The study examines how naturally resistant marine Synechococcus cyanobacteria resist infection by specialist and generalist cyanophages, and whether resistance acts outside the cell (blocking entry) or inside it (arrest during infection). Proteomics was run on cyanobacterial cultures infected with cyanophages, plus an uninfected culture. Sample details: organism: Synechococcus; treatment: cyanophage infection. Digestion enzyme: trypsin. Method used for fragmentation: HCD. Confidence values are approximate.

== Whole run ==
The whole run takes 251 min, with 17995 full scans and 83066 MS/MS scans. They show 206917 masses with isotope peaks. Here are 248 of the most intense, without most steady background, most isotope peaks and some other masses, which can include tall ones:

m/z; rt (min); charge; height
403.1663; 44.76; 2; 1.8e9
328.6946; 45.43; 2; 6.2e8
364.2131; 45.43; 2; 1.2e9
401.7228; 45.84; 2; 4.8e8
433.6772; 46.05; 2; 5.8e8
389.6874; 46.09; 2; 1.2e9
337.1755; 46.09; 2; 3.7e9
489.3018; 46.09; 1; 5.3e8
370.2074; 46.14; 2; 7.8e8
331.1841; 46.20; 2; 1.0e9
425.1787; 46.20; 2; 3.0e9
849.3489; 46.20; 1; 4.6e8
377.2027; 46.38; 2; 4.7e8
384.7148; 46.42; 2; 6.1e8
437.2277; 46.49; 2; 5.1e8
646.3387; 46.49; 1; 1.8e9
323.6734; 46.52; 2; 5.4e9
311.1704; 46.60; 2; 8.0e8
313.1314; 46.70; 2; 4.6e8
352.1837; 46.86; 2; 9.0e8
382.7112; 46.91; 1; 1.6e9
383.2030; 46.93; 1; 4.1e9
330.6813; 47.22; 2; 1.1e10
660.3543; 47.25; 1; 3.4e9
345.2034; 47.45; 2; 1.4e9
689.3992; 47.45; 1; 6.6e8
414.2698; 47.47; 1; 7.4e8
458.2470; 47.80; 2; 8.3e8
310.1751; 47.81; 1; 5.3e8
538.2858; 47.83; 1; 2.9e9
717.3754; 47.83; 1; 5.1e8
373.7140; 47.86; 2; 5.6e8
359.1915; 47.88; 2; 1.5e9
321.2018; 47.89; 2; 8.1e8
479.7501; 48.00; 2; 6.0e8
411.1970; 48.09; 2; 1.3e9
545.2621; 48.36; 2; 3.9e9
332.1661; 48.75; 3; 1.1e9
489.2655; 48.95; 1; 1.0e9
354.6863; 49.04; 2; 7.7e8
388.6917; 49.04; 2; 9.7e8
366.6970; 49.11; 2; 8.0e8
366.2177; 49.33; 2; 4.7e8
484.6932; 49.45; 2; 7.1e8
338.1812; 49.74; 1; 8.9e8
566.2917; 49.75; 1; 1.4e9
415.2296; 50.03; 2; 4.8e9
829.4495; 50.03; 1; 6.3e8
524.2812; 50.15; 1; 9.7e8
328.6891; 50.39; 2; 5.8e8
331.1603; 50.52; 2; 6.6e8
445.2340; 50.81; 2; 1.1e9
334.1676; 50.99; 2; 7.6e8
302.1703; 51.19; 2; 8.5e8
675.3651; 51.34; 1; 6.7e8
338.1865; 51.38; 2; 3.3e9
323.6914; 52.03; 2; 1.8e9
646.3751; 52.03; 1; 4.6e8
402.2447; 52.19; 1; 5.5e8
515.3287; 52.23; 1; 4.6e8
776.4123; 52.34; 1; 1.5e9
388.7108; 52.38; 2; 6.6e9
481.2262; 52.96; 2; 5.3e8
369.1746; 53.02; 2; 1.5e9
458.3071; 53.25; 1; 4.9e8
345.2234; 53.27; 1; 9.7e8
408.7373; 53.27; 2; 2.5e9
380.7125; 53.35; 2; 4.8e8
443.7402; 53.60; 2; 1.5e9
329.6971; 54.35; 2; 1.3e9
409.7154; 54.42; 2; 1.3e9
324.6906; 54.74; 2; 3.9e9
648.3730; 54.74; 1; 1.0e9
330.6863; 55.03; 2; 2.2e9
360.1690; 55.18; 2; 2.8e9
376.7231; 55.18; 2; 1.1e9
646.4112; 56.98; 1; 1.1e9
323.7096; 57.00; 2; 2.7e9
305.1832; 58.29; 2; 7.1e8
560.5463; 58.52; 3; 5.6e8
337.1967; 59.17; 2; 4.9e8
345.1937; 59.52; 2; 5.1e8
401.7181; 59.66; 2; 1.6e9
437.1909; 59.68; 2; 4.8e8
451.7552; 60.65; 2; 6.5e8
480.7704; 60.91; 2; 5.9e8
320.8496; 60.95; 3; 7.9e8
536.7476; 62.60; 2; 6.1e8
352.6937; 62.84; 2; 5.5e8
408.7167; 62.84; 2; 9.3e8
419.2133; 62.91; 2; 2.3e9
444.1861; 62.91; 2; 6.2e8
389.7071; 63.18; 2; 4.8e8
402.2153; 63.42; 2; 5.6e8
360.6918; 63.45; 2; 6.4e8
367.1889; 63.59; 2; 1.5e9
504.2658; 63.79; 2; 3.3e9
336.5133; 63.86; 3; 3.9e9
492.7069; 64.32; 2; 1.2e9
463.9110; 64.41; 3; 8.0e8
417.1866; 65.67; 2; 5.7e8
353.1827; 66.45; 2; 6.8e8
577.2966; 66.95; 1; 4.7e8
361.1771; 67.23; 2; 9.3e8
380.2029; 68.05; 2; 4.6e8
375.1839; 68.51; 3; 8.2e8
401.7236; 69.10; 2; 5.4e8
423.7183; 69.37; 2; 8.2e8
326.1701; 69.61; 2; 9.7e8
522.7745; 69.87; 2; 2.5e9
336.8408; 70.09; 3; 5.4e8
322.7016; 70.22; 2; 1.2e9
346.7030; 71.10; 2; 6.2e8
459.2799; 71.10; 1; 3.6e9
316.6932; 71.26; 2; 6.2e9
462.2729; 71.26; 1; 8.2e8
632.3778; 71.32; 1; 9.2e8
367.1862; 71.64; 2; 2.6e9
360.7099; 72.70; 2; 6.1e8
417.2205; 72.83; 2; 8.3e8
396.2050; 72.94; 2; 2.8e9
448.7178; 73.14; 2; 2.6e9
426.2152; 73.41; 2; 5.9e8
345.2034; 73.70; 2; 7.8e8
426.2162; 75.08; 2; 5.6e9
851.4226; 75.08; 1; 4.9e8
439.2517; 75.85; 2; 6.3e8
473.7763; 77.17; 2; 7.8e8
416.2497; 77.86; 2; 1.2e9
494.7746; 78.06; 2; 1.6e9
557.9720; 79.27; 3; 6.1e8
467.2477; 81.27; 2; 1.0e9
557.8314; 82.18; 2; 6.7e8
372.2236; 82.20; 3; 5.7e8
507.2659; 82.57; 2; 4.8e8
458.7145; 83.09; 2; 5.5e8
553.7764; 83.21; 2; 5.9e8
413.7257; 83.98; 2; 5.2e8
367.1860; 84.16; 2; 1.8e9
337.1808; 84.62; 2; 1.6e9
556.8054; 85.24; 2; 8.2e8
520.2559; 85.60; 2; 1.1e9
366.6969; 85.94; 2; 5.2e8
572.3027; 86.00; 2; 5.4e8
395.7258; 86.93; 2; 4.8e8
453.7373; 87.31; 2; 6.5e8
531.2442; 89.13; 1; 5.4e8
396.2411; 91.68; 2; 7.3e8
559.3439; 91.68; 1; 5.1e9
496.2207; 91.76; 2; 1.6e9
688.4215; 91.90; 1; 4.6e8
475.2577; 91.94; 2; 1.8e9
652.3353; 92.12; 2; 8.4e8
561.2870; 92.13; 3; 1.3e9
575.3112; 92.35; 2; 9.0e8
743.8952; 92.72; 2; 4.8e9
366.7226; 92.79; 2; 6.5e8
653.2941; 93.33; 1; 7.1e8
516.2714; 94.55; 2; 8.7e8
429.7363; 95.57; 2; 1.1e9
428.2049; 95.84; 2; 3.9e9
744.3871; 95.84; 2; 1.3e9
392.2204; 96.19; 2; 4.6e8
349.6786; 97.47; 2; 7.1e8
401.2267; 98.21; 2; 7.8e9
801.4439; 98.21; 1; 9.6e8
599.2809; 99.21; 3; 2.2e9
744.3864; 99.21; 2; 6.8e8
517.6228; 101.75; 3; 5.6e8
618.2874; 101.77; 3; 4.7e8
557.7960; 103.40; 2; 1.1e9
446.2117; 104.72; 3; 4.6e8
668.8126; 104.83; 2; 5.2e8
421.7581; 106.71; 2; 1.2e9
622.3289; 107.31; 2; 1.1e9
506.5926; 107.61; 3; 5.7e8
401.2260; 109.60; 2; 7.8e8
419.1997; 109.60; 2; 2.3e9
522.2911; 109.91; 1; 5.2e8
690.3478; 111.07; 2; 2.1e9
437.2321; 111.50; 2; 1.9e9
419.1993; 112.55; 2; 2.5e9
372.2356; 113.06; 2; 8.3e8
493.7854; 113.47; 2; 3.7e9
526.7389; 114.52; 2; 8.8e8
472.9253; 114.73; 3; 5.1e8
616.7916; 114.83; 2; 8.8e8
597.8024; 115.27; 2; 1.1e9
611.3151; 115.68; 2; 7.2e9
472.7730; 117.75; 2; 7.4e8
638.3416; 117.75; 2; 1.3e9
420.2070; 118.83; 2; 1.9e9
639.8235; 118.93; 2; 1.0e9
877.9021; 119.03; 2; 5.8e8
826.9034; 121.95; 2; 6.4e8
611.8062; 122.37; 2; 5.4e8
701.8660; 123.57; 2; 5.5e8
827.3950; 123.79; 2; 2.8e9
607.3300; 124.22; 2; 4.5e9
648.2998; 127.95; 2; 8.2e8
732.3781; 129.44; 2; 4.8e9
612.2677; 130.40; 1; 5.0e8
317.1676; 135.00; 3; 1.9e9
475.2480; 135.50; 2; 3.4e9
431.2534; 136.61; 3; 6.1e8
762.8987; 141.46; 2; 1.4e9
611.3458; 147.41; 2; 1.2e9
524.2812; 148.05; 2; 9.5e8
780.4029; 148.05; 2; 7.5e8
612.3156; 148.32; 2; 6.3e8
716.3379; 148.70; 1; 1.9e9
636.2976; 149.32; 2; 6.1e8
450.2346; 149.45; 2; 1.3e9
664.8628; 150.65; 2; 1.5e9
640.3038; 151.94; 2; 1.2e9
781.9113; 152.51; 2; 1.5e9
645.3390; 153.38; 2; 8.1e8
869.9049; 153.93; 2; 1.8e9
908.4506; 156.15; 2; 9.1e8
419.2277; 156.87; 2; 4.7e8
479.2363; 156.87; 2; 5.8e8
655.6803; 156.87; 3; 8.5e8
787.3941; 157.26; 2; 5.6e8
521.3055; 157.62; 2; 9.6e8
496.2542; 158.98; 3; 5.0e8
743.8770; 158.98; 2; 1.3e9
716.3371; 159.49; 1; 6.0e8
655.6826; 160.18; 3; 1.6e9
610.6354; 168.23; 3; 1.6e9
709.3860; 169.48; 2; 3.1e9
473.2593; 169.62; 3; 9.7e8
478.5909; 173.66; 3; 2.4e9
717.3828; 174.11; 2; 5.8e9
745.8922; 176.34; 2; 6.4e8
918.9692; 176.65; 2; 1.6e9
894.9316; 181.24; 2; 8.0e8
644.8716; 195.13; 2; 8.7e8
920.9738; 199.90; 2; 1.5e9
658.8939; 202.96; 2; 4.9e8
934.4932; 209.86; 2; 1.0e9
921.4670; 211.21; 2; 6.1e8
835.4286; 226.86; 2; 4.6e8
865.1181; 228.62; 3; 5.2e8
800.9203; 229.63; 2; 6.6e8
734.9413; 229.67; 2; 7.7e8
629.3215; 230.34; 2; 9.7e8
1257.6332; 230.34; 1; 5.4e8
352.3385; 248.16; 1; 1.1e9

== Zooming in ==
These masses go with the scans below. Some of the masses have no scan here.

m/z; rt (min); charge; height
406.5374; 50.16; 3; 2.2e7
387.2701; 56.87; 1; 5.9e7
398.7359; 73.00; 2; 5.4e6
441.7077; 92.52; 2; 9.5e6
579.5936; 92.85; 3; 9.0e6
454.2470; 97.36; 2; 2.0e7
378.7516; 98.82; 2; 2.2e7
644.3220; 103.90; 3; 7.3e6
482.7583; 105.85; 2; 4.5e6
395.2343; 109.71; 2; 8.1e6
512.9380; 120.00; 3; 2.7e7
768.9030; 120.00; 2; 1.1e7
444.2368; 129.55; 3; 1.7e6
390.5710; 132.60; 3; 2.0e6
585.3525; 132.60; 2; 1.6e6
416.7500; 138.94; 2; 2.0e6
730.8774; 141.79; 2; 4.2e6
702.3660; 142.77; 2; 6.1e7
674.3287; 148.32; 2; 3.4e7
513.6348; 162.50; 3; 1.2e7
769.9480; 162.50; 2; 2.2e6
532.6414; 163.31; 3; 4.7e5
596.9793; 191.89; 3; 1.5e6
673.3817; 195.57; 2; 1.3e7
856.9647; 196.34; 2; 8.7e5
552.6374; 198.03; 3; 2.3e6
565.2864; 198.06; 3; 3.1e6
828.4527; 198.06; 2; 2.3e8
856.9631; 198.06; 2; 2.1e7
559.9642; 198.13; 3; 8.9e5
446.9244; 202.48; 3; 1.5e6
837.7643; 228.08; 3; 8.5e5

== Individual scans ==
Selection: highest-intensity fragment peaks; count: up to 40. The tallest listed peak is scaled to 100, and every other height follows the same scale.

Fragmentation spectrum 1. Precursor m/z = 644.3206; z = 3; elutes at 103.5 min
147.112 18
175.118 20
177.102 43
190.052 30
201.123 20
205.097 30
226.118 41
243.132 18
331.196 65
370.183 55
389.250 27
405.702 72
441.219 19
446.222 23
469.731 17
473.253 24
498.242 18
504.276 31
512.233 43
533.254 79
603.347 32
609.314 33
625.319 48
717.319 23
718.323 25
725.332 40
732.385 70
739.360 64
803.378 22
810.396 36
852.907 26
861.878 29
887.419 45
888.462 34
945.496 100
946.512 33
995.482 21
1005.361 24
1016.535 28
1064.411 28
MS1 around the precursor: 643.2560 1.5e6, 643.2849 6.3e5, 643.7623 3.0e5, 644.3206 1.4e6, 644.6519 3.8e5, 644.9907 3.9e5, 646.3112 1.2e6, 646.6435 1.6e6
Peptide: none found

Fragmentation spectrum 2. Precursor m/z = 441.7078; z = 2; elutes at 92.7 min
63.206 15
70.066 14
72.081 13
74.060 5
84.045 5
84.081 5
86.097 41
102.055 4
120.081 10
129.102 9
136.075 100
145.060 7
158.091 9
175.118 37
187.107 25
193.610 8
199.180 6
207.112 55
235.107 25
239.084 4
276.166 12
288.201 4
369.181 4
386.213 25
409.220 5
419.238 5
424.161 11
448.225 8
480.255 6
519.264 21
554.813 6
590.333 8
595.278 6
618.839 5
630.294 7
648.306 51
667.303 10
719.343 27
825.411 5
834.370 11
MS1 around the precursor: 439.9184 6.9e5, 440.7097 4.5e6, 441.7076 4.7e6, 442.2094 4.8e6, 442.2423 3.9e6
Peptide: YAEASWR
Confidence: high
Peak labels: imm(Y) = 136.075, a2 = 207.112, y5 = 648.306, y1 = 175.118, y6 = 719.343, b2 = 235.107, y4 = 519.264, y1-NH3 = 158.091, y3 = 448.225, y5-H2O = 630.294, imm(E-H2O) = 84.045, imm(E) = 102.055

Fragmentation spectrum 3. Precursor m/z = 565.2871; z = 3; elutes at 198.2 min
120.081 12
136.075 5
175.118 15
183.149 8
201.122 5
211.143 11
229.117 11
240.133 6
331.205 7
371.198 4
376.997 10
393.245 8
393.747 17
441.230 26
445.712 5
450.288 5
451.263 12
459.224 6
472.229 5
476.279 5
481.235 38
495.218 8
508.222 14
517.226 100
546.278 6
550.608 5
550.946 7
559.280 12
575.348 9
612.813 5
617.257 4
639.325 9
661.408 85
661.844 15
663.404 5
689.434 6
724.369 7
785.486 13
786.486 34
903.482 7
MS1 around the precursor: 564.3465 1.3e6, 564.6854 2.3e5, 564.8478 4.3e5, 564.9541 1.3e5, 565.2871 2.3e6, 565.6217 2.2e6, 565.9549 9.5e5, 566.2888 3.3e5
Peptide: GSLDPVIPTDPLIYR + a calcium ion in place of two protons (+37.947 Da) (site open)
Confidence: low
Peak labels: y5 = 661.408, y1 = 175.118, y3 = 451.263, p-H2O+++ = 559.280, y5++ = 331.205, y14+++ = 546.278, b3-H2O = 240.133, y10++ = 612.813, imm(Y) = 136.075

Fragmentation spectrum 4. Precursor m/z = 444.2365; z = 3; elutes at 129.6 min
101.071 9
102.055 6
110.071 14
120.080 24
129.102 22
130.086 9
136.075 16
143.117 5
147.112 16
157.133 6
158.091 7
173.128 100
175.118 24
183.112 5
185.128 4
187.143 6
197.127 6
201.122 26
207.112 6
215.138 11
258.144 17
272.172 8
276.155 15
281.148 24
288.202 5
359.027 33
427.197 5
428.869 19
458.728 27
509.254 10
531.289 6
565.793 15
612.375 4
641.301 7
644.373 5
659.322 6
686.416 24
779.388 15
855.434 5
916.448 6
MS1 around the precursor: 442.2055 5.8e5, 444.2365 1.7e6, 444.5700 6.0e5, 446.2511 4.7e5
Peptide: TVLTHGFALDEK
Confidence: high
Peak labels: a2 = 173.128, y8++ = 458.728, b2 = 201.122, imm(F) = 120.080, y1-H2O = 129.102, y2-H2O = 258.144, y1 = 147.112, y2 = 276.155, y7 = 779.388, y10++ = 565.793, imm(H) = 110.071, internal LT = 215.138, y9++ = 509.254, y1-NH3 = 130.086, internal AL-CO = 157.133, internal LT-H2O = 197.127, y8 = 916.448, imm(E) = 102.055, internal LT-CO = 187.143, b2-H2O = 183.112, internal AL = 185.128

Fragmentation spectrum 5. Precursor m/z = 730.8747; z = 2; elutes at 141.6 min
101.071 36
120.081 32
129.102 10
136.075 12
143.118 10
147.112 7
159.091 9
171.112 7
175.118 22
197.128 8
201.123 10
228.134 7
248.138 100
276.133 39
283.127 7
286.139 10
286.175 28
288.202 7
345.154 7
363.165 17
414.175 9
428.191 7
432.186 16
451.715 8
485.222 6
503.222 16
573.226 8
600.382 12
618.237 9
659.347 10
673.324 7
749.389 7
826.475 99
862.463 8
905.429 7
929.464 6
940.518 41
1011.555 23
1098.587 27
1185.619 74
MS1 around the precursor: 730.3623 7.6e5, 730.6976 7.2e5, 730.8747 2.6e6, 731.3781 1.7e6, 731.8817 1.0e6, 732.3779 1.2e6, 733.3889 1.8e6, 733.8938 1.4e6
Peptide: (cam)-AFSSANPEAQLIR
Confidence: medium
Peak labels: a2 = 248.138, y7 = 826.475, y11 = 1185.619, y8 = 940.518, b2 = 276.133, a1 = 101.071, imm(F) = 120.081, y10 = 1098.587, y9 = 1011.555, y1 = 175.118, b3 = 363.165, b4-H2O = 432.186, b5-H2O = 503.222, y5 = 600.382, y2 = 288.202, b3-H2O = 345.154

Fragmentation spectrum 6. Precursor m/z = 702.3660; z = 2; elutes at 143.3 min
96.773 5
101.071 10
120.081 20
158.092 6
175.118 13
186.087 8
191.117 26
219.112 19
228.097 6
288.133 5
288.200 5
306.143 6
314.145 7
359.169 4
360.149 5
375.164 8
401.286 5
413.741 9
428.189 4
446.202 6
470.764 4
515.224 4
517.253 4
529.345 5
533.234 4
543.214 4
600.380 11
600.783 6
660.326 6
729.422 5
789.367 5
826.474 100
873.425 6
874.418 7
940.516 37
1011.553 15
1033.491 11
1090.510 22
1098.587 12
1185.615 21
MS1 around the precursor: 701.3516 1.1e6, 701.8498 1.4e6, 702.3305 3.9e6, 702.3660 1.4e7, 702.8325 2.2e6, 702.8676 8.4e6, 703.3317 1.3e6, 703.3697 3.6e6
Peptide: AFSSANPEAQLIR
Confidence: high
Peak labels: y7 = 826.474, y8 = 940.516, a2 = 191.117, y11 = 1185.615, imm(F) = 120.081, b2 = 219.112, y9 = 1011.553, y1 = 175.118, y10 = 1098.587, y5 = 600.380, imm(Q) = 101.071, y7++ = 413.741, internal AN = 186.087, b4-H2O = 375.164, y1-NH3 = 158.092, b5-H2O = 446.202, b3 = 306.143, y4 = 529.345, internal SSAN = 360.149, y2 = 288.200, y6 = 729.422, y3 = 401.286, b3-H2O = 288.133, y8++ = 470.764

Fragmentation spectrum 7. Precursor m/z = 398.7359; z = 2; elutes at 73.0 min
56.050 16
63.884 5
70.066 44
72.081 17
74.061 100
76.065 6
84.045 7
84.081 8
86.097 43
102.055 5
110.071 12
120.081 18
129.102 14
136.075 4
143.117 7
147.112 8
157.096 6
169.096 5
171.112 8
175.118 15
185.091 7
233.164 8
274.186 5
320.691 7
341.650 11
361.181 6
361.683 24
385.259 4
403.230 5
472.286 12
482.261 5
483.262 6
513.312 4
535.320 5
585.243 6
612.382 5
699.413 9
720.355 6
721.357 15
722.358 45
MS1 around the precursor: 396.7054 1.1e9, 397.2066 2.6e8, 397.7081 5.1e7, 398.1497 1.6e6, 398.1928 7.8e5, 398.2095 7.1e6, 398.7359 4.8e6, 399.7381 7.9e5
Peptide: PSVQPLR
Confidence: fairly high
Peak labels: imm(P) = 70.066, imm(L/I) = 86.097, imm(V) = 72.081, y1 = 175.118, y6 = 699.413, b2 = 185.091, imm(Q-NH3) = 84.045, a2 = 157.096, y5 = 612.382, y3 = 385.259, y4 = 513.312

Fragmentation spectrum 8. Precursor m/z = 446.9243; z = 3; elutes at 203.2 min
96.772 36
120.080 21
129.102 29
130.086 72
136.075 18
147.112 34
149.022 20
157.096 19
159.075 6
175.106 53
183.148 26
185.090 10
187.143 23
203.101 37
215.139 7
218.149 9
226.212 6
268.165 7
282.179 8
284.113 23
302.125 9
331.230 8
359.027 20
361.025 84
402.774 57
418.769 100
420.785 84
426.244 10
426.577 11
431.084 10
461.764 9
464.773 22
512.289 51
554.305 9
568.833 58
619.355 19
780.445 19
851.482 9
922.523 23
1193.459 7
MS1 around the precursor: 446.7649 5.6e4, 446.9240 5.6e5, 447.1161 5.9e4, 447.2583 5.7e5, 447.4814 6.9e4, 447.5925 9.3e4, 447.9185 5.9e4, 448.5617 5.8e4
Peptide: none found

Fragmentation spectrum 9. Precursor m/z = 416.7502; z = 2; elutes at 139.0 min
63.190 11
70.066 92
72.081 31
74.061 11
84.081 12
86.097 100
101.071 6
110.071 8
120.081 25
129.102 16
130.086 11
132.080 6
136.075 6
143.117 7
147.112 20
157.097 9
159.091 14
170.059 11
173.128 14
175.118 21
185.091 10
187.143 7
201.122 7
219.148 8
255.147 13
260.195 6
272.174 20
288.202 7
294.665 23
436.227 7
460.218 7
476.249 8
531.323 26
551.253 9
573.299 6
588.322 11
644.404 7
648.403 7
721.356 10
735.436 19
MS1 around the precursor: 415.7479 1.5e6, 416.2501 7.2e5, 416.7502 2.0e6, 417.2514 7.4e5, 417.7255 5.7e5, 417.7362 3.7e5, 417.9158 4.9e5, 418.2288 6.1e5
Peptide: PSFQLIK
Confidence: high
Peak labels: imm(L/I) = 86.097, imm(P) = 70.066, imm(F) = 120.081, y1 = 147.112, y6 = 735.436, y1-H2O = 129.102, imm(K-NH3) = 84.081, y1-NH3 = 130.086, b2 = 185.091, a2 = 157.097, internal SFQL = 476.249, y5 = 648.403, b4 = 460.218, imm(Q) = 101.071, y2 = 260.195, b5 = 573.299

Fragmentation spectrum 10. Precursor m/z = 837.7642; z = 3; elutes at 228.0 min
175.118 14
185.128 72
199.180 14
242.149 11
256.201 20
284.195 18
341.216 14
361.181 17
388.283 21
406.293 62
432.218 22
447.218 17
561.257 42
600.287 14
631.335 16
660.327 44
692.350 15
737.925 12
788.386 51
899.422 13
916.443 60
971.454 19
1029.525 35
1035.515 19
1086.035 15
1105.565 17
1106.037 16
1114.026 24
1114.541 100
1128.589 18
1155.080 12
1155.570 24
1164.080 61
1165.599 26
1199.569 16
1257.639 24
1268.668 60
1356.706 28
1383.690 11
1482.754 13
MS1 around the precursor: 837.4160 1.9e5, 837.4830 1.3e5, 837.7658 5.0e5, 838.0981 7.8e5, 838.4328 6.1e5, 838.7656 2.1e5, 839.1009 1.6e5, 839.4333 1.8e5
Peptide: AIVGTGDYQHIVEVLQQVEAGER
Confidence: high
Peak labels: y20++ = 1114.541, b2 = 185.128, y21++ = 1164.080, y8 = 916.443, y7 = 788.386, y6 = 660.327, y5 = 561.257, y9 = 1029.525, y12 = 1356.706, y11 = 1257.639, b11 = 1155.570, y4 = 432.218, a3 = 256.201, y18++ = 1035.515, y10 = 1128.589, b3 = 284.195, y3 = 361.181, y20-NH3++ = 1106.037, y19++ = 1086.035, b13++ = 692.350, y1 = 175.118, b4 = 341.216, y8-NH3 = 899.422, b14 = 1482.754, y21-H2O++ = 1155.080, b13 = 1383.690, internal LQ = 242.149

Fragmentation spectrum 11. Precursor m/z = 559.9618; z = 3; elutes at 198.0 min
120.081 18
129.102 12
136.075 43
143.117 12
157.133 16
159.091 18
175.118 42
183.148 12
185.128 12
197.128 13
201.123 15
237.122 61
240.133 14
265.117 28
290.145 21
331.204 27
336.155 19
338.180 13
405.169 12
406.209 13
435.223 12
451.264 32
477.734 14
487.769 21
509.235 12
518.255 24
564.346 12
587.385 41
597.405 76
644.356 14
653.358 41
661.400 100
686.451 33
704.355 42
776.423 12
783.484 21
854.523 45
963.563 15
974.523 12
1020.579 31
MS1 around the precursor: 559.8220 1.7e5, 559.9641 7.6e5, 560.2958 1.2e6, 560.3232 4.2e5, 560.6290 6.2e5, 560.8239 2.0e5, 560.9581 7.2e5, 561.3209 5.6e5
Peptide: GSLDPVIPTDPLIYR with a sodium ion in place of a proton (+21.982 Da); the site is not settled
Confidence: fairly high
Peak labels: y5 = 661.400, imm(Y) = 136.075, b7 = 704.355, y1 = 175.118, y3 = 451.264, y5++ = 331.204, y8++ = 487.769, b3-H2O = 240.133, y2 = 338.180, y6 = 776.423, y8 = 974.523, y4 = 564.346

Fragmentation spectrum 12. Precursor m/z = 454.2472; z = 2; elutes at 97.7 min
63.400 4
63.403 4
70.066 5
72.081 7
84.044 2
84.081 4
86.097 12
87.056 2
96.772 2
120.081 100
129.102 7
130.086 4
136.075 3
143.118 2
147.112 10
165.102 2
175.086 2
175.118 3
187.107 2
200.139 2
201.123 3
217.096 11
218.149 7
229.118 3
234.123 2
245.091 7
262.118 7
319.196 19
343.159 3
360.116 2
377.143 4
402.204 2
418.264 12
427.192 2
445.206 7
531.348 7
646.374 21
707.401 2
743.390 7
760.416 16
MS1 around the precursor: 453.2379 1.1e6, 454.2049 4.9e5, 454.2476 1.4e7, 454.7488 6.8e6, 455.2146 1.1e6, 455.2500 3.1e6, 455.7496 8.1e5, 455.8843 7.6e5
Peptide: FNDLVTAK
Confidence: high
Peak labels: imm(F) = 120.081, y6 = 646.374, y3 = 319.196, y7 = 760.416, imm(L/I) = 86.097, y4 = 418.264, y1 = 147.112, y5 = 531.348, y7-NH3 = 743.390, imm(V) = 72.081, y2 = 218.149, y1-H2O = 129.102, b2-NH3 = 245.091, b2 = 262.118, y1-NH3 = 130.086, b3 = 377.143, imm(K-NH3) = 84.081, internal NDL = 343.159, y2-NH3 = 201.123, internal DL = 229.118, b3-NH3 = 360.116, y2-H2O = 200.139, a2 = 234.123, imm(N) = 87.056

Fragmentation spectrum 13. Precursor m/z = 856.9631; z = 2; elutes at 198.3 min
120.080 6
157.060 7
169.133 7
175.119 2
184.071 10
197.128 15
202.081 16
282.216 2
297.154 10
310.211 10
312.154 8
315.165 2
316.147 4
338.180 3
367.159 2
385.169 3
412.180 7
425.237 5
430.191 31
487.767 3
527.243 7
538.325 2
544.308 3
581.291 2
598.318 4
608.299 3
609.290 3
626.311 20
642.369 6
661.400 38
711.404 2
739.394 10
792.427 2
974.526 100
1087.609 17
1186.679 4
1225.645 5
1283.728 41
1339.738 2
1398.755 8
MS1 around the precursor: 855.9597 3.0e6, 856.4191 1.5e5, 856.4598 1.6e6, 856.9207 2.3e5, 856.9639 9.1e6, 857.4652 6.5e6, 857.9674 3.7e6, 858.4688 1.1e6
Compared with scan 11, the neutral mass is about 35.05 Da heavier. Shared peaks include that scan's y1, y2, y5, y8 and y8++. Moved by the same mass: that scan's b7 to 739.394.
Peptide: (cam)-GSLDPVIPTDPLIYR
Confidence: medium
Peak labels: y8 = 974.526, y11 = 1283.728, y5 = 661.400, b4 = 430.191, b6 = 626.311, y9 = 1087.609, b2 = 202.081, internal PV = 197.128, internal PVI = 310.211, b2-H2O = 184.071, b3-H2O = 297.154, b7 = 739.394, internal DPV = 312.154, y12 = 1398.755, b5 = 527.243, b4-H2O = 412.180, internal PV-CO = 169.133, y11++ = 642.369, internal LDPV = 425.237, y10 = 1186.679, internal SLD = 316.147, a6 = 598.318, y9++ = 544.308, b6-H2O = 608.299, y8++ = 487.767, y2 = 338.180, y1 = 175.119, b3 = 315.165, a7 = 711.404

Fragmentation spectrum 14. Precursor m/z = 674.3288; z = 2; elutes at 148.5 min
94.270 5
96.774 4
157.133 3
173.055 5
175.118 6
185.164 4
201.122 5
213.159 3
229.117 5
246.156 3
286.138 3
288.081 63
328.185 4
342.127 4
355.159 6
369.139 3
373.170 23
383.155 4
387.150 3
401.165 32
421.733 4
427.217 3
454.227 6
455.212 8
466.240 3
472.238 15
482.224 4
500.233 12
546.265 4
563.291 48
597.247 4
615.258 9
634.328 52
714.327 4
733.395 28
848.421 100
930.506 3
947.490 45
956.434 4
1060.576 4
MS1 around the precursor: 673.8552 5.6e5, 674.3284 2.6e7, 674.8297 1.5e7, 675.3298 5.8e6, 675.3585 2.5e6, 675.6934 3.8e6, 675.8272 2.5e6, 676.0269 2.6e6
Peptide: DGDVVEVAPGYAR
Confidence: high
Peak labels: b3 = 288.081, y6 = 634.328, y5 = 563.291, y7 = 733.395, b6 = 615.258, y1 = 175.118, b2 = 173.055, internal VE-CO = 201.122, internal VE = 229.117, y5-NH3 = 546.265, b7 = 714.327, internal VVE = 328.185, y10 = 1060.576, b6-H2O = 597.247, b4 = 387.150, y2 = 246.156, b4-H2O = 369.139, y4 = 466.240

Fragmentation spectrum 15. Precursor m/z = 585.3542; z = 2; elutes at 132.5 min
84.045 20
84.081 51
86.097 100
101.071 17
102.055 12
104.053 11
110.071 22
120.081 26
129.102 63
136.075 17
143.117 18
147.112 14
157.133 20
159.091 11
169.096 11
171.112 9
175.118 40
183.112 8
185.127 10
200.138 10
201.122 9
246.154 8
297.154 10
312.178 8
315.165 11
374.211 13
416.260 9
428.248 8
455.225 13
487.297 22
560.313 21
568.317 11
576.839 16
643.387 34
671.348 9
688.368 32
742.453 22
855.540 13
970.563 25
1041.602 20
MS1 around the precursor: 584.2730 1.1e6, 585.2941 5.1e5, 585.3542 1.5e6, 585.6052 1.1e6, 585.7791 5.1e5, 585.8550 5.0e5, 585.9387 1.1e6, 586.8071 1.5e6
Peptide: KADLVNLVAAR
Confidence: high
Peak labels: imm(L/I) = 86.097, imm(K-NH3) = 84.081, y1 = 175.118, y6 = 643.387, y9 = 970.563, y7 = 742.453, y10 = 1041.602, internal VA-CO = 143.117, p-NH3++ = 576.839, y8 = 855.540, b3 = 315.165, b3-H2O = 297.154, b2 = 200.138, internal VA = 171.112, y4 = 416.260, b2-NH3 = 183.112, b6-H2O++ = 312.178, b4 = 428.248, y2 = 246.154

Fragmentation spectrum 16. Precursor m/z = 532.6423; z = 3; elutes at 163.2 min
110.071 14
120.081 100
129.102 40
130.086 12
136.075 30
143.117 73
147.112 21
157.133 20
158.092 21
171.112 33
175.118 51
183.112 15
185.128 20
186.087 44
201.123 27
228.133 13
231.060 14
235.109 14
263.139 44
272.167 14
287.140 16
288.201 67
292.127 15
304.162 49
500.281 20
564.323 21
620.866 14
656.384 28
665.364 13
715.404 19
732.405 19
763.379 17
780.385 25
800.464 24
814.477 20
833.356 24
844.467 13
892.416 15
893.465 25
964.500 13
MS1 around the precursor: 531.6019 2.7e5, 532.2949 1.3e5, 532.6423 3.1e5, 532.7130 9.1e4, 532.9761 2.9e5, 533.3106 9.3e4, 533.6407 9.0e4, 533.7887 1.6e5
Peptide: (cam)-AGVALAEIVSKPDLR
Confidence: medium
Peak labels: y2 = 288.201, y1 = 175.118, b2 = 186.087, y12++ = 656.384, a2 = 158.092, y10++ = 564.323, y7 = 814.477, y4 = 500.281, y6 = 715.404, y11++ = 620.866, internal GVA = 228.133

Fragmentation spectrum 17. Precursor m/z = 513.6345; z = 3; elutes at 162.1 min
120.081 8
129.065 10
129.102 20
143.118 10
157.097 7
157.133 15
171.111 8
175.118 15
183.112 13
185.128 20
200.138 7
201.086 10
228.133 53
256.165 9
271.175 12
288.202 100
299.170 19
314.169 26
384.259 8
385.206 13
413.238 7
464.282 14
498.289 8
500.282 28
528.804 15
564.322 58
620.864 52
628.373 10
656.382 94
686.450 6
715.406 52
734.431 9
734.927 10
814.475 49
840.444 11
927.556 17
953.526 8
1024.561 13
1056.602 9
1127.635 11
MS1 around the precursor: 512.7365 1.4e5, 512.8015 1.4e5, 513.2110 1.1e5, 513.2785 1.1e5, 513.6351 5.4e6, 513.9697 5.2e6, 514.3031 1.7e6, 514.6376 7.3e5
Peptide: AGVALAEIVSKPDLR
Confidence: high
Peak labels: y2 = 288.202, y12++ = 656.382, y10++ = 564.322, b3 = 228.133, y6 = 715.406, y11++ = 620.864, y7 = 814.475, y4 = 500.282, internal LAE = 314.169, internal AL = 185.128, internal GV-CO = 129.102, b4 = 299.170, y8 = 927.556, y1 = 175.118, internal AL-CO = 157.133, y9++ = 528.804, y8++ = 464.282, internal ALAE = 385.206, y2-NH3 = 271.175, y10 = 1127.635, y14++ 13C = 734.927, b2 = 129.065, internal AE = 201.086, internal VA-CO = 143.118, y5 = 628.373, internal ALA = 256.165, y9 = 1056.602, y14++ = 734.431, internal VA = 171.111, a3 = 200.138, internal AEIV = 413.238, internal GV = 157.097

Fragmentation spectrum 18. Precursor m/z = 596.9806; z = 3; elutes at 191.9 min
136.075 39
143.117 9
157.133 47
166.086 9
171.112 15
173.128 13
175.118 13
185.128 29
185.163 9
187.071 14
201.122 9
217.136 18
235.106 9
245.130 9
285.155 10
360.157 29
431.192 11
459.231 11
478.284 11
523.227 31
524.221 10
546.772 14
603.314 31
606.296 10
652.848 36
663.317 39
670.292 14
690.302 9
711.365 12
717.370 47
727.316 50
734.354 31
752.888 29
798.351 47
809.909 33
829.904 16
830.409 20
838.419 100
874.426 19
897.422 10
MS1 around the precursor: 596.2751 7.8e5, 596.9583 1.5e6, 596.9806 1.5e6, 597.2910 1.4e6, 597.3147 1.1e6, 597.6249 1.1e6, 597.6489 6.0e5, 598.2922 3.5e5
Peptide: IGNAEVIAELADDRFR
Confidence: high
Peak labels: y15++ = 838.419, y12++ = 717.370, y11++ = 652.848, y14++ = 809.909, y10++ = 603.314, y13++ = 752.888, y15-NH3++ 13C = 830.409, y15-NH3++ = 829.904, b2 = 171.112, y9++ = 546.772, y1 = 175.118, y3 = 478.284, b3 = 285.155, a2 = 143.117
Looks chimeric with: ALSIDAGTYVAGFSNM(ox)R, 3+, precursor 596.96. Ions: b2 = 185.128, y4 = 523.227, y5 = 670.292, y6 = 727.316, y7 = 798.351, y8 = 897.422

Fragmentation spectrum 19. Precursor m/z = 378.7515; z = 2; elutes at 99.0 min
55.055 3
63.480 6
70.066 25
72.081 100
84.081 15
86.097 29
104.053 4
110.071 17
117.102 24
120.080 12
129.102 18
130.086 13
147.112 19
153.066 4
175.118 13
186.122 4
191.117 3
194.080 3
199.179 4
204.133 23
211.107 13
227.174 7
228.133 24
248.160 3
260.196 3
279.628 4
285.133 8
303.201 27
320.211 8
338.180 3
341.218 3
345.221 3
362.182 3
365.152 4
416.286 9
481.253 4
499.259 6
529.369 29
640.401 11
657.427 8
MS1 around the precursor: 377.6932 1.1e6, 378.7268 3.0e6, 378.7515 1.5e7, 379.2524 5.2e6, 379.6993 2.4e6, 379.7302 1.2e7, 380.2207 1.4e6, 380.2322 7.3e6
Peptide: VQLIVGK
Confidence: high
Peak labels: imm(V) = 72.081, imm(L/I) = 86.097, y5 = 529.369, y3 = 303.201, b2 = 228.133, y2 = 204.133, y1 = 147.112, y1-H2O = 129.102, imm(K-NH3) = 84.081, y1-NH3 = 130.086, b2-NH3 = 211.107, y6-NH3 = 640.401, y4 = 416.286, y6 = 657.427, internal LI = 227.174, y2-H2O = 186.122, internal LI-CO = 199.179, b3 = 341.218

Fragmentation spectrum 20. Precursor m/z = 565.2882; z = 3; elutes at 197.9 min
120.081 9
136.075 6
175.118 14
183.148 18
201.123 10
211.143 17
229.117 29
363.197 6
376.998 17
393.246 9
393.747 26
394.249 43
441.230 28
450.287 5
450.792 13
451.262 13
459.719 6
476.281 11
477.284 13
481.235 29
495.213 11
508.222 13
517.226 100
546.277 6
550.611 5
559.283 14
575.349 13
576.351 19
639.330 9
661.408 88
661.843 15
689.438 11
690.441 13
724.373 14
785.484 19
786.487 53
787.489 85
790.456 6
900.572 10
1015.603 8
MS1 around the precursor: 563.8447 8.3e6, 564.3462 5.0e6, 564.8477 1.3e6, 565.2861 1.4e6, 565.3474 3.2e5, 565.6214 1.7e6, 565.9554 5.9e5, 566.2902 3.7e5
Peptide: no reliable match

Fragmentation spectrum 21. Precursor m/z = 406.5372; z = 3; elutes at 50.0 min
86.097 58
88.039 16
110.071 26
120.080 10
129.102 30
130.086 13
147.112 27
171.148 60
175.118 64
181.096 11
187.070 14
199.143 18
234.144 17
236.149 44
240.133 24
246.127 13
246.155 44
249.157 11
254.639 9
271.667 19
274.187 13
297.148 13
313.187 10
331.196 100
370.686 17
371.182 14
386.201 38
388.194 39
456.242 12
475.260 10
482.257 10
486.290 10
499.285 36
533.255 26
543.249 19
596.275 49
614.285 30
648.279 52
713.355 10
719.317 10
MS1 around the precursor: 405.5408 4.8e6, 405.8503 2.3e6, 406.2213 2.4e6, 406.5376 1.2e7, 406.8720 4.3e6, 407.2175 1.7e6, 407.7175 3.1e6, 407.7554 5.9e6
Peptide: not identified

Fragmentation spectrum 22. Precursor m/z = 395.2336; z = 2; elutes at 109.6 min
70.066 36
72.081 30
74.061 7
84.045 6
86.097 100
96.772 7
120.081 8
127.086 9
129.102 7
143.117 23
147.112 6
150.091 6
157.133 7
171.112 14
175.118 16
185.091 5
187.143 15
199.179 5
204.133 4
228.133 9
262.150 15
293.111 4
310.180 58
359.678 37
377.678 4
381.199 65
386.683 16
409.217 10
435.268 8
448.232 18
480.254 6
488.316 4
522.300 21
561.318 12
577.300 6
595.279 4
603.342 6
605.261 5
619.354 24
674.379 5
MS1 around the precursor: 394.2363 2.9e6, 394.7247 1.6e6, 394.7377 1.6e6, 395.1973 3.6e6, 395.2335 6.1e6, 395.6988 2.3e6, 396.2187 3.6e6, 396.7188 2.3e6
Peptide: VAPSFLR
Confidence: fairly high
Peak labels: imm(L/I) = 86.097, y5++ = 310.180, imm(P) = 70.066, imm(V) = 72.081, y5 = 619.354, a2 = 143.117, y4 = 522.300, y1 = 175.118, b2 = 171.112, imm(F) = 120.081, y3 = 435.268, internal PS = 185.091

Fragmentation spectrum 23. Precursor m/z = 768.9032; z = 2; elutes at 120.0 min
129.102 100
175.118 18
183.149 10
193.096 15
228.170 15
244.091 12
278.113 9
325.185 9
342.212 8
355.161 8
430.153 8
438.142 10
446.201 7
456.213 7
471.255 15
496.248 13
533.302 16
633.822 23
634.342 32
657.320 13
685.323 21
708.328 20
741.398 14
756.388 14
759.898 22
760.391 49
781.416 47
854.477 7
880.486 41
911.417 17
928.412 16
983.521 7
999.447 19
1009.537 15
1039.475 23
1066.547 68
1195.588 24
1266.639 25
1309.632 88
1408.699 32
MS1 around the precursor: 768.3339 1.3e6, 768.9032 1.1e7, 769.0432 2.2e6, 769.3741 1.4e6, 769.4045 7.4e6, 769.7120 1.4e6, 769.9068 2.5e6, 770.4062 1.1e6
Peptide: KVNEGEVFTGSITR
Confidence: high
Peak labels: y12 = 1309.632, y10 = 1066.547, p-NH3++ = 760.391, y7 = 781.416, y8 = 880.486, y13 = 1408.699, y11 = 1195.588, p-H2O++ = 759.898, y1 = 175.118, y5 = 533.302, b4 = 471.255, b2 = 228.170, b7 = 756.388, b6 = 657.320, internal NE = 244.091, b3-NH3 = 325.185, b3 = 342.212, internal NEGE = 430.153

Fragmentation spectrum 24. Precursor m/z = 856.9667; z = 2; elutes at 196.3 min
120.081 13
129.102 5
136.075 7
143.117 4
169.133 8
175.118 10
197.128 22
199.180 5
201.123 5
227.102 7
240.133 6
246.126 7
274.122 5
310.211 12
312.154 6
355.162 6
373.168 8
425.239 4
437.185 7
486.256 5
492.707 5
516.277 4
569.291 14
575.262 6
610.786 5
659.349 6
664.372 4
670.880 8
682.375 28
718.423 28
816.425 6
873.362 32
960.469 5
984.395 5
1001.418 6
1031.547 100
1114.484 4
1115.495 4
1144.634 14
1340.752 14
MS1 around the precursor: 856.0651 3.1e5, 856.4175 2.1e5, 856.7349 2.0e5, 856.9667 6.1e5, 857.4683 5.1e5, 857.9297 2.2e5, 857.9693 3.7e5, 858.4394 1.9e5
Peptide: no peptide assigned

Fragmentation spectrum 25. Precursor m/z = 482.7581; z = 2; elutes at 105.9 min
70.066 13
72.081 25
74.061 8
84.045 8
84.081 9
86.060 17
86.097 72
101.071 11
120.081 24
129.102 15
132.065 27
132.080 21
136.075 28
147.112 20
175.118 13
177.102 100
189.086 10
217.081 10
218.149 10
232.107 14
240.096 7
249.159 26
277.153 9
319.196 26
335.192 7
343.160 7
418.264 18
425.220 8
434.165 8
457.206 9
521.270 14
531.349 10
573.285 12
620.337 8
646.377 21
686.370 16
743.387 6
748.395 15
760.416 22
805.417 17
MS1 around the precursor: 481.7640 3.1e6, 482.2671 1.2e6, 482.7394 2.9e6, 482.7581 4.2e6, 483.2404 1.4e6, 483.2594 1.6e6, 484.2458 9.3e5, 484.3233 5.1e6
Against scan 12, the neutral mass is about 57.02 Da heavier. Recurring here: that scan's y1, y2, y3, y4, y5, y6 and y7. Shifted by that mass: scan 12's b3 to 434.165.
Peptide: (cam)-FNDLVTAK
Confidence: fairly high
Peak labels: a1 = 177.102, imm(L/I) = 86.097, y3 = 319.196, imm(V) = 72.081, imm(F) = 120.081, y7 = 760.416, y6 = 646.377, y1 = 147.112, y4 = 418.264, y1-H2O = 129.102, y5 = 531.349, y2 = 218.149, imm(K-NH3) = 84.081, b3 = 434.165, imm(T) = 74.061, internal NDL = 343.160, y7-NH3 = 743.387

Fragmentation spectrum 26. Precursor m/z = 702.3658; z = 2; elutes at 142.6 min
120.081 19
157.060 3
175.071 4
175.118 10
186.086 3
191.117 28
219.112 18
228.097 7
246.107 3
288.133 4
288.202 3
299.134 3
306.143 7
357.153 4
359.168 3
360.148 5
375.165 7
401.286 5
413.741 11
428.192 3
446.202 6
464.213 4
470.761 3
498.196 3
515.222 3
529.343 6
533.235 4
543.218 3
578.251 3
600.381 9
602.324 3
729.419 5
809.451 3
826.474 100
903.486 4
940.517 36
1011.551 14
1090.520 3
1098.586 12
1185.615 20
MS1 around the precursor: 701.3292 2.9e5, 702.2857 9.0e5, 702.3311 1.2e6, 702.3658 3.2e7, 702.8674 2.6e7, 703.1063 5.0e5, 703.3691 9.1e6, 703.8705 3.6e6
The same precursor as scan 6. Shared peaks include that scan's y6, y7, y7++, y8, y8++, y9, y10 and y11.
Peptide: AFSSANPEAQLIR
Confidence: high
Peak labels: y7 = 826.474, y8 = 940.517, a2 = 191.117, y11 = 1185.615, imm(F) = 120.081, b2 = 219.112, y9 = 1011.551, y10 = 1098.586, y7++ = 413.741, y1 = 175.118, y5 = 600.381, b4-H2O = 375.165, internal SSA-H2O = 228.097, b3 = 306.143, y4 = 529.343, b5-H2O = 446.202, internal SSAN = 360.148, y6 = 729.419, y3 = 401.286, internal SS = 175.071, b3-H2O = 288.133, b5 = 464.213, b6 = 578.251, y2 = 288.202, internal SS-H2O = 157.060, y8++ = 470.761, internal AN = 186.086, y7-NH3 = 809.451, internal SSA = 246.107

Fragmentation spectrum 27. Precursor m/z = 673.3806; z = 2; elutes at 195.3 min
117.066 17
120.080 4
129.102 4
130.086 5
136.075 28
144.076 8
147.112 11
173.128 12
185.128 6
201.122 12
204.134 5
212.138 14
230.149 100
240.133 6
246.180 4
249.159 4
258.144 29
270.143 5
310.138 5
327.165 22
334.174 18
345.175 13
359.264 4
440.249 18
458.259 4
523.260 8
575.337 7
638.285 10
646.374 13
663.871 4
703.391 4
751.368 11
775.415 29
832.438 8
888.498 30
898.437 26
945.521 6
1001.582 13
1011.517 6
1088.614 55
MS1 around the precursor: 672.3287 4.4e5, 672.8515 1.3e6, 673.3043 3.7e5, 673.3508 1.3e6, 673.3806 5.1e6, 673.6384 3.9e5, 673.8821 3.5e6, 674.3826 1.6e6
Peptide: (cam)-SLSLLEASELVK
Confidence: medium
Peak labels: a2 = 230.149, y10 = 1088.614, y8 = 888.498, b2 = 258.144, y7 = 775.415, b3-H2O = 327.165, b4-H2O = 440.249, a1 = 117.066, y9 = 1001.582, y6 = 646.374, b3 = 345.175, internal LS = 201.122, internal LS-CO = 173.128, y1 = 147.112, y5 = 575.337, b2-H2O = 240.133, y1-NH3 = 130.086, y1-H2O = 129.102, y2 = 246.180, y3 = 359.264, b4 = 458.259

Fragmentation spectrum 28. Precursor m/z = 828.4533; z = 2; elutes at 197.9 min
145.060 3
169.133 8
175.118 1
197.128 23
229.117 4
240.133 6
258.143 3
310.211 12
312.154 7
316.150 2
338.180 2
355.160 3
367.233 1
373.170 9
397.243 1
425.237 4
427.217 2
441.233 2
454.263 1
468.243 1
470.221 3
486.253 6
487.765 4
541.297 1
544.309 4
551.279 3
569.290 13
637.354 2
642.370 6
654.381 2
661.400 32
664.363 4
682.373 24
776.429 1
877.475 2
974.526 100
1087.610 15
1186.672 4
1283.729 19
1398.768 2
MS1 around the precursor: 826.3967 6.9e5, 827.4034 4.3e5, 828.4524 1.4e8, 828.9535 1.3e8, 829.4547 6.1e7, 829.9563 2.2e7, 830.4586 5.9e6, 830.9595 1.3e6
Relative to scan 11, this peptide measures about 21.97 Da lighter. Shared peaks include scan 11's y1, y2, y5, y6, y8 and y8++. Moved by the same mass: that scan's b7 to 682.373.
Peptide: GSLDPVIPTDPLIYR
Confidence: high
Peak labels: y8 = 974.526, y5 = 661.400, b7 = 682.373, internal PV = 197.128, y11 = 1283.729, y9 = 1087.610, b6 = 569.290, internal PVI = 310.211, b4 = 373.170, internal PV-CO = 169.133, internal DPV = 312.154, b3-H2O = 240.133, y11++ = 642.370, y9++ = 544.309, internal LD = 229.117, internal LDPV = 425.237, y10 = 1186.672, b7-H2O = 664.363, y8++ = 487.765, b2 = 145.060, b5 = 470.221, b6-H2O = 551.279, b3 = 258.143, b4-H2O = 355.160, internal IPTD = 427.217, internal SLD = 316.150, a7 = 654.381, y2 = 338.180, y7 = 877.475, internal PTDPLI = 637.354, y12 = 1398.768, a6 = 541.297, y1 = 175.118, y6 = 776.429

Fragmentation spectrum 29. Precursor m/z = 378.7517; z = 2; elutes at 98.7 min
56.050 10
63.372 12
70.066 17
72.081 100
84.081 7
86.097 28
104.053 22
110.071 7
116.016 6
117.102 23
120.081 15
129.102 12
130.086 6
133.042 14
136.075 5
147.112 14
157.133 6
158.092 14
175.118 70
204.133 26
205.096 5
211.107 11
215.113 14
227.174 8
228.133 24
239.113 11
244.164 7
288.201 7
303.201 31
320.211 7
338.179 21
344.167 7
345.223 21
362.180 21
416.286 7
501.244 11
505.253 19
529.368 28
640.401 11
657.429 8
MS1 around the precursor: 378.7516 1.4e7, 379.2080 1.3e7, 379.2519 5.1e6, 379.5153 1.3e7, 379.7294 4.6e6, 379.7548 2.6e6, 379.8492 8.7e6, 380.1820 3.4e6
Same precursor as scan 19 and at about the same time. Recurring here: that scan's b2, y1, y2, y3, y4, y5 and y6.
Peptide: VQLIVGK
Confidence: high
Peak labels: imm(V) = 72.081, y3 = 303.201, imm(L/I) = 86.097, y5 = 529.368, y2 = 204.133, b2 = 228.133, y1 = 147.112, y1-H2O = 129.102, b2-NH3 = 211.107, y6-NH3 = 640.401, internal LI = 227.174, y6 = 657.429, y4 = 416.286, imm(K-NH3) = 84.081, y1-NH3 = 130.086
Looks chimeric with: THVYMC(cam)GLR, 3+, precursor 379.52. Ions: y1 = 175.118, b2 = 239.113, y2 = 288.201, b3 = 338.179, y3 = 345.223, b4 = 501.244, y4 = 505.253

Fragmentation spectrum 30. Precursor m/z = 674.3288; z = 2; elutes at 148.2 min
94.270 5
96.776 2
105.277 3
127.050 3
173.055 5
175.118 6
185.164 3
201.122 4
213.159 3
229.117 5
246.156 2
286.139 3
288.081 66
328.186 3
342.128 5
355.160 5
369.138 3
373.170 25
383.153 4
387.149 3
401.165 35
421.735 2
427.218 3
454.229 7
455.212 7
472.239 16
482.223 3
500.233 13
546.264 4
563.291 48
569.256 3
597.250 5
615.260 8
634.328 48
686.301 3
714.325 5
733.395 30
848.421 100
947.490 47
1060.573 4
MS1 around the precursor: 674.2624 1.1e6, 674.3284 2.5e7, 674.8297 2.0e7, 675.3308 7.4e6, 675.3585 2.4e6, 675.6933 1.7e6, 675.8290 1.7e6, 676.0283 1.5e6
Same precursor as scan 14 and at about the same time. Recurring here: that scan's b6, b7, y1, y2, y5, y6, y7 and y10.
Peptide: DGDVVEVAPGYAR
Confidence: high
Peak labels: b3 = 288.081, y6 = 634.328, y5 = 563.291, y7 = 733.395, b6 = 615.260, y1 = 175.118, internal VE = 229.117, b7 = 714.325, b2 = 173.055, b6-H2O = 597.250, y10 = 1060.573, internal VE-CO = 201.122, y5-NH3 = 546.264, b4-H2O = 369.138, internal VVE = 328.186, b4 = 387.149, y2 = 246.156

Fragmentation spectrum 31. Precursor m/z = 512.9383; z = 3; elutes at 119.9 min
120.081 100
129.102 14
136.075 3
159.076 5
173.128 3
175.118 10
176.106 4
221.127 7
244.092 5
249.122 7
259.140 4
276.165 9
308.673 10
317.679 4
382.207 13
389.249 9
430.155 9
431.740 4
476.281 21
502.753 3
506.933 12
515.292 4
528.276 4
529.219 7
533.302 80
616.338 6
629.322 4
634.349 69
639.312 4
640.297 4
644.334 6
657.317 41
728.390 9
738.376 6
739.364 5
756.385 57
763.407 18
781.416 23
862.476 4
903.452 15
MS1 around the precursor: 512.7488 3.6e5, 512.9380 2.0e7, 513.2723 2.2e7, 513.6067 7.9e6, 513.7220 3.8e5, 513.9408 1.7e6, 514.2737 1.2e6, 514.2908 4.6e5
Same neutral mass as scan 23, in a different charge state and at about the same time. Shared peaks include that scan's b6, b7, y1, y5 and y7.
Peptide: KVNEGEVFTGSITR
Confidence: high
Peak labels: imm(F) = 120.081, y5 = 533.302, y6 = 634.349, b7 = 756.385, b6 = 657.317, y7 = 781.416, y4 = 476.281, y7-H2O = 763.407, b8 = 903.452, y7-H2O++ = 382.207, p-H2O+++ = 506.933, y6-H2O++ = 308.673, y1 = 175.118, internal NEGE = 430.155, a7 = 728.390, y3 = 389.249, y2 = 276.165, internal FT-CO = 221.127, internal FT = 249.122, y6-H2O = 616.338, b7-H2O = 738.376, b7-NH3 = 739.364, internal TG = 159.076, internal NE = 244.092, y6++ = 317.679, y2-NH3 = 259.140, b5 = 528.276, a6 = 629.322, b6-H2O = 639.312, y8-H2O = 862.476, y8-H2O++ = 431.740, y5-H2O = 515.292, b9++ = 502.753

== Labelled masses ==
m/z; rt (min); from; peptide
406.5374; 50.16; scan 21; unlabelled
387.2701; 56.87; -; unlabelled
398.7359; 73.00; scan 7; PSVQPLR
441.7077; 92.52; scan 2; YAEASWR
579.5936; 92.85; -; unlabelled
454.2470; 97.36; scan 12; FNDLVTAK
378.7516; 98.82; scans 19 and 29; VQLIVGK
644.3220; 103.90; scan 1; unlabelled
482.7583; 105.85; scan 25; (cam)-FNDLVTAK
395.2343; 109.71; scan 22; VAPSFLR
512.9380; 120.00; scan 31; KVNEGEVFTGSITR
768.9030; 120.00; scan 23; KVNEGEVFTGSITR
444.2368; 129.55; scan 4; TVLTHGFALDEK
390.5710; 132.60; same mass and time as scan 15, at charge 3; KADLVNLVAAR
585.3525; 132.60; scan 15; KADLVNLVAAR
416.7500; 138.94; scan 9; PSFQLIK
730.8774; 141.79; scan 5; (cam)-AFSSANPEAQLIR (uncertain)
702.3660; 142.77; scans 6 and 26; AFSSANPEAQLIR
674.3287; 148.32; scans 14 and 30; DGDVVEVAPGYAR
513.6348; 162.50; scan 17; AGVALAEIVSKPDLR
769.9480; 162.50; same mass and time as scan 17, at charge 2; AGVALAEIVSKPDLR
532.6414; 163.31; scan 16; (cam)-AGVALAEIVSKPDLR (uncertain)
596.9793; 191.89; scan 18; IGNAEVIAELADDRFR
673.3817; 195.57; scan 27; (cam)-SLSLLEASELVK (uncertain)
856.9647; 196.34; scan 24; unlabelled
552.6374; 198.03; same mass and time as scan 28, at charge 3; GSLDPVIPTDPLIYR
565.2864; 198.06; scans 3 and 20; GSLDPVIPTDPLIYR, carrying a calcium ion in place of two protons (+37.947 Da) at an undetermined site (only a guess)
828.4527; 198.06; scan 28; GSLDPVIPTDPLIYR
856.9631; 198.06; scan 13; (cam)-GSLDPVIPTDPLIYR (uncertain)
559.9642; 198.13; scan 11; GSLDPVIPTDPLIYR plus a sodium ion in place of a proton (+21.982 Da), site not determined
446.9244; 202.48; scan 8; unlabelled
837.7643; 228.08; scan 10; AIVGTGDYQHIVEVLQQVEAGER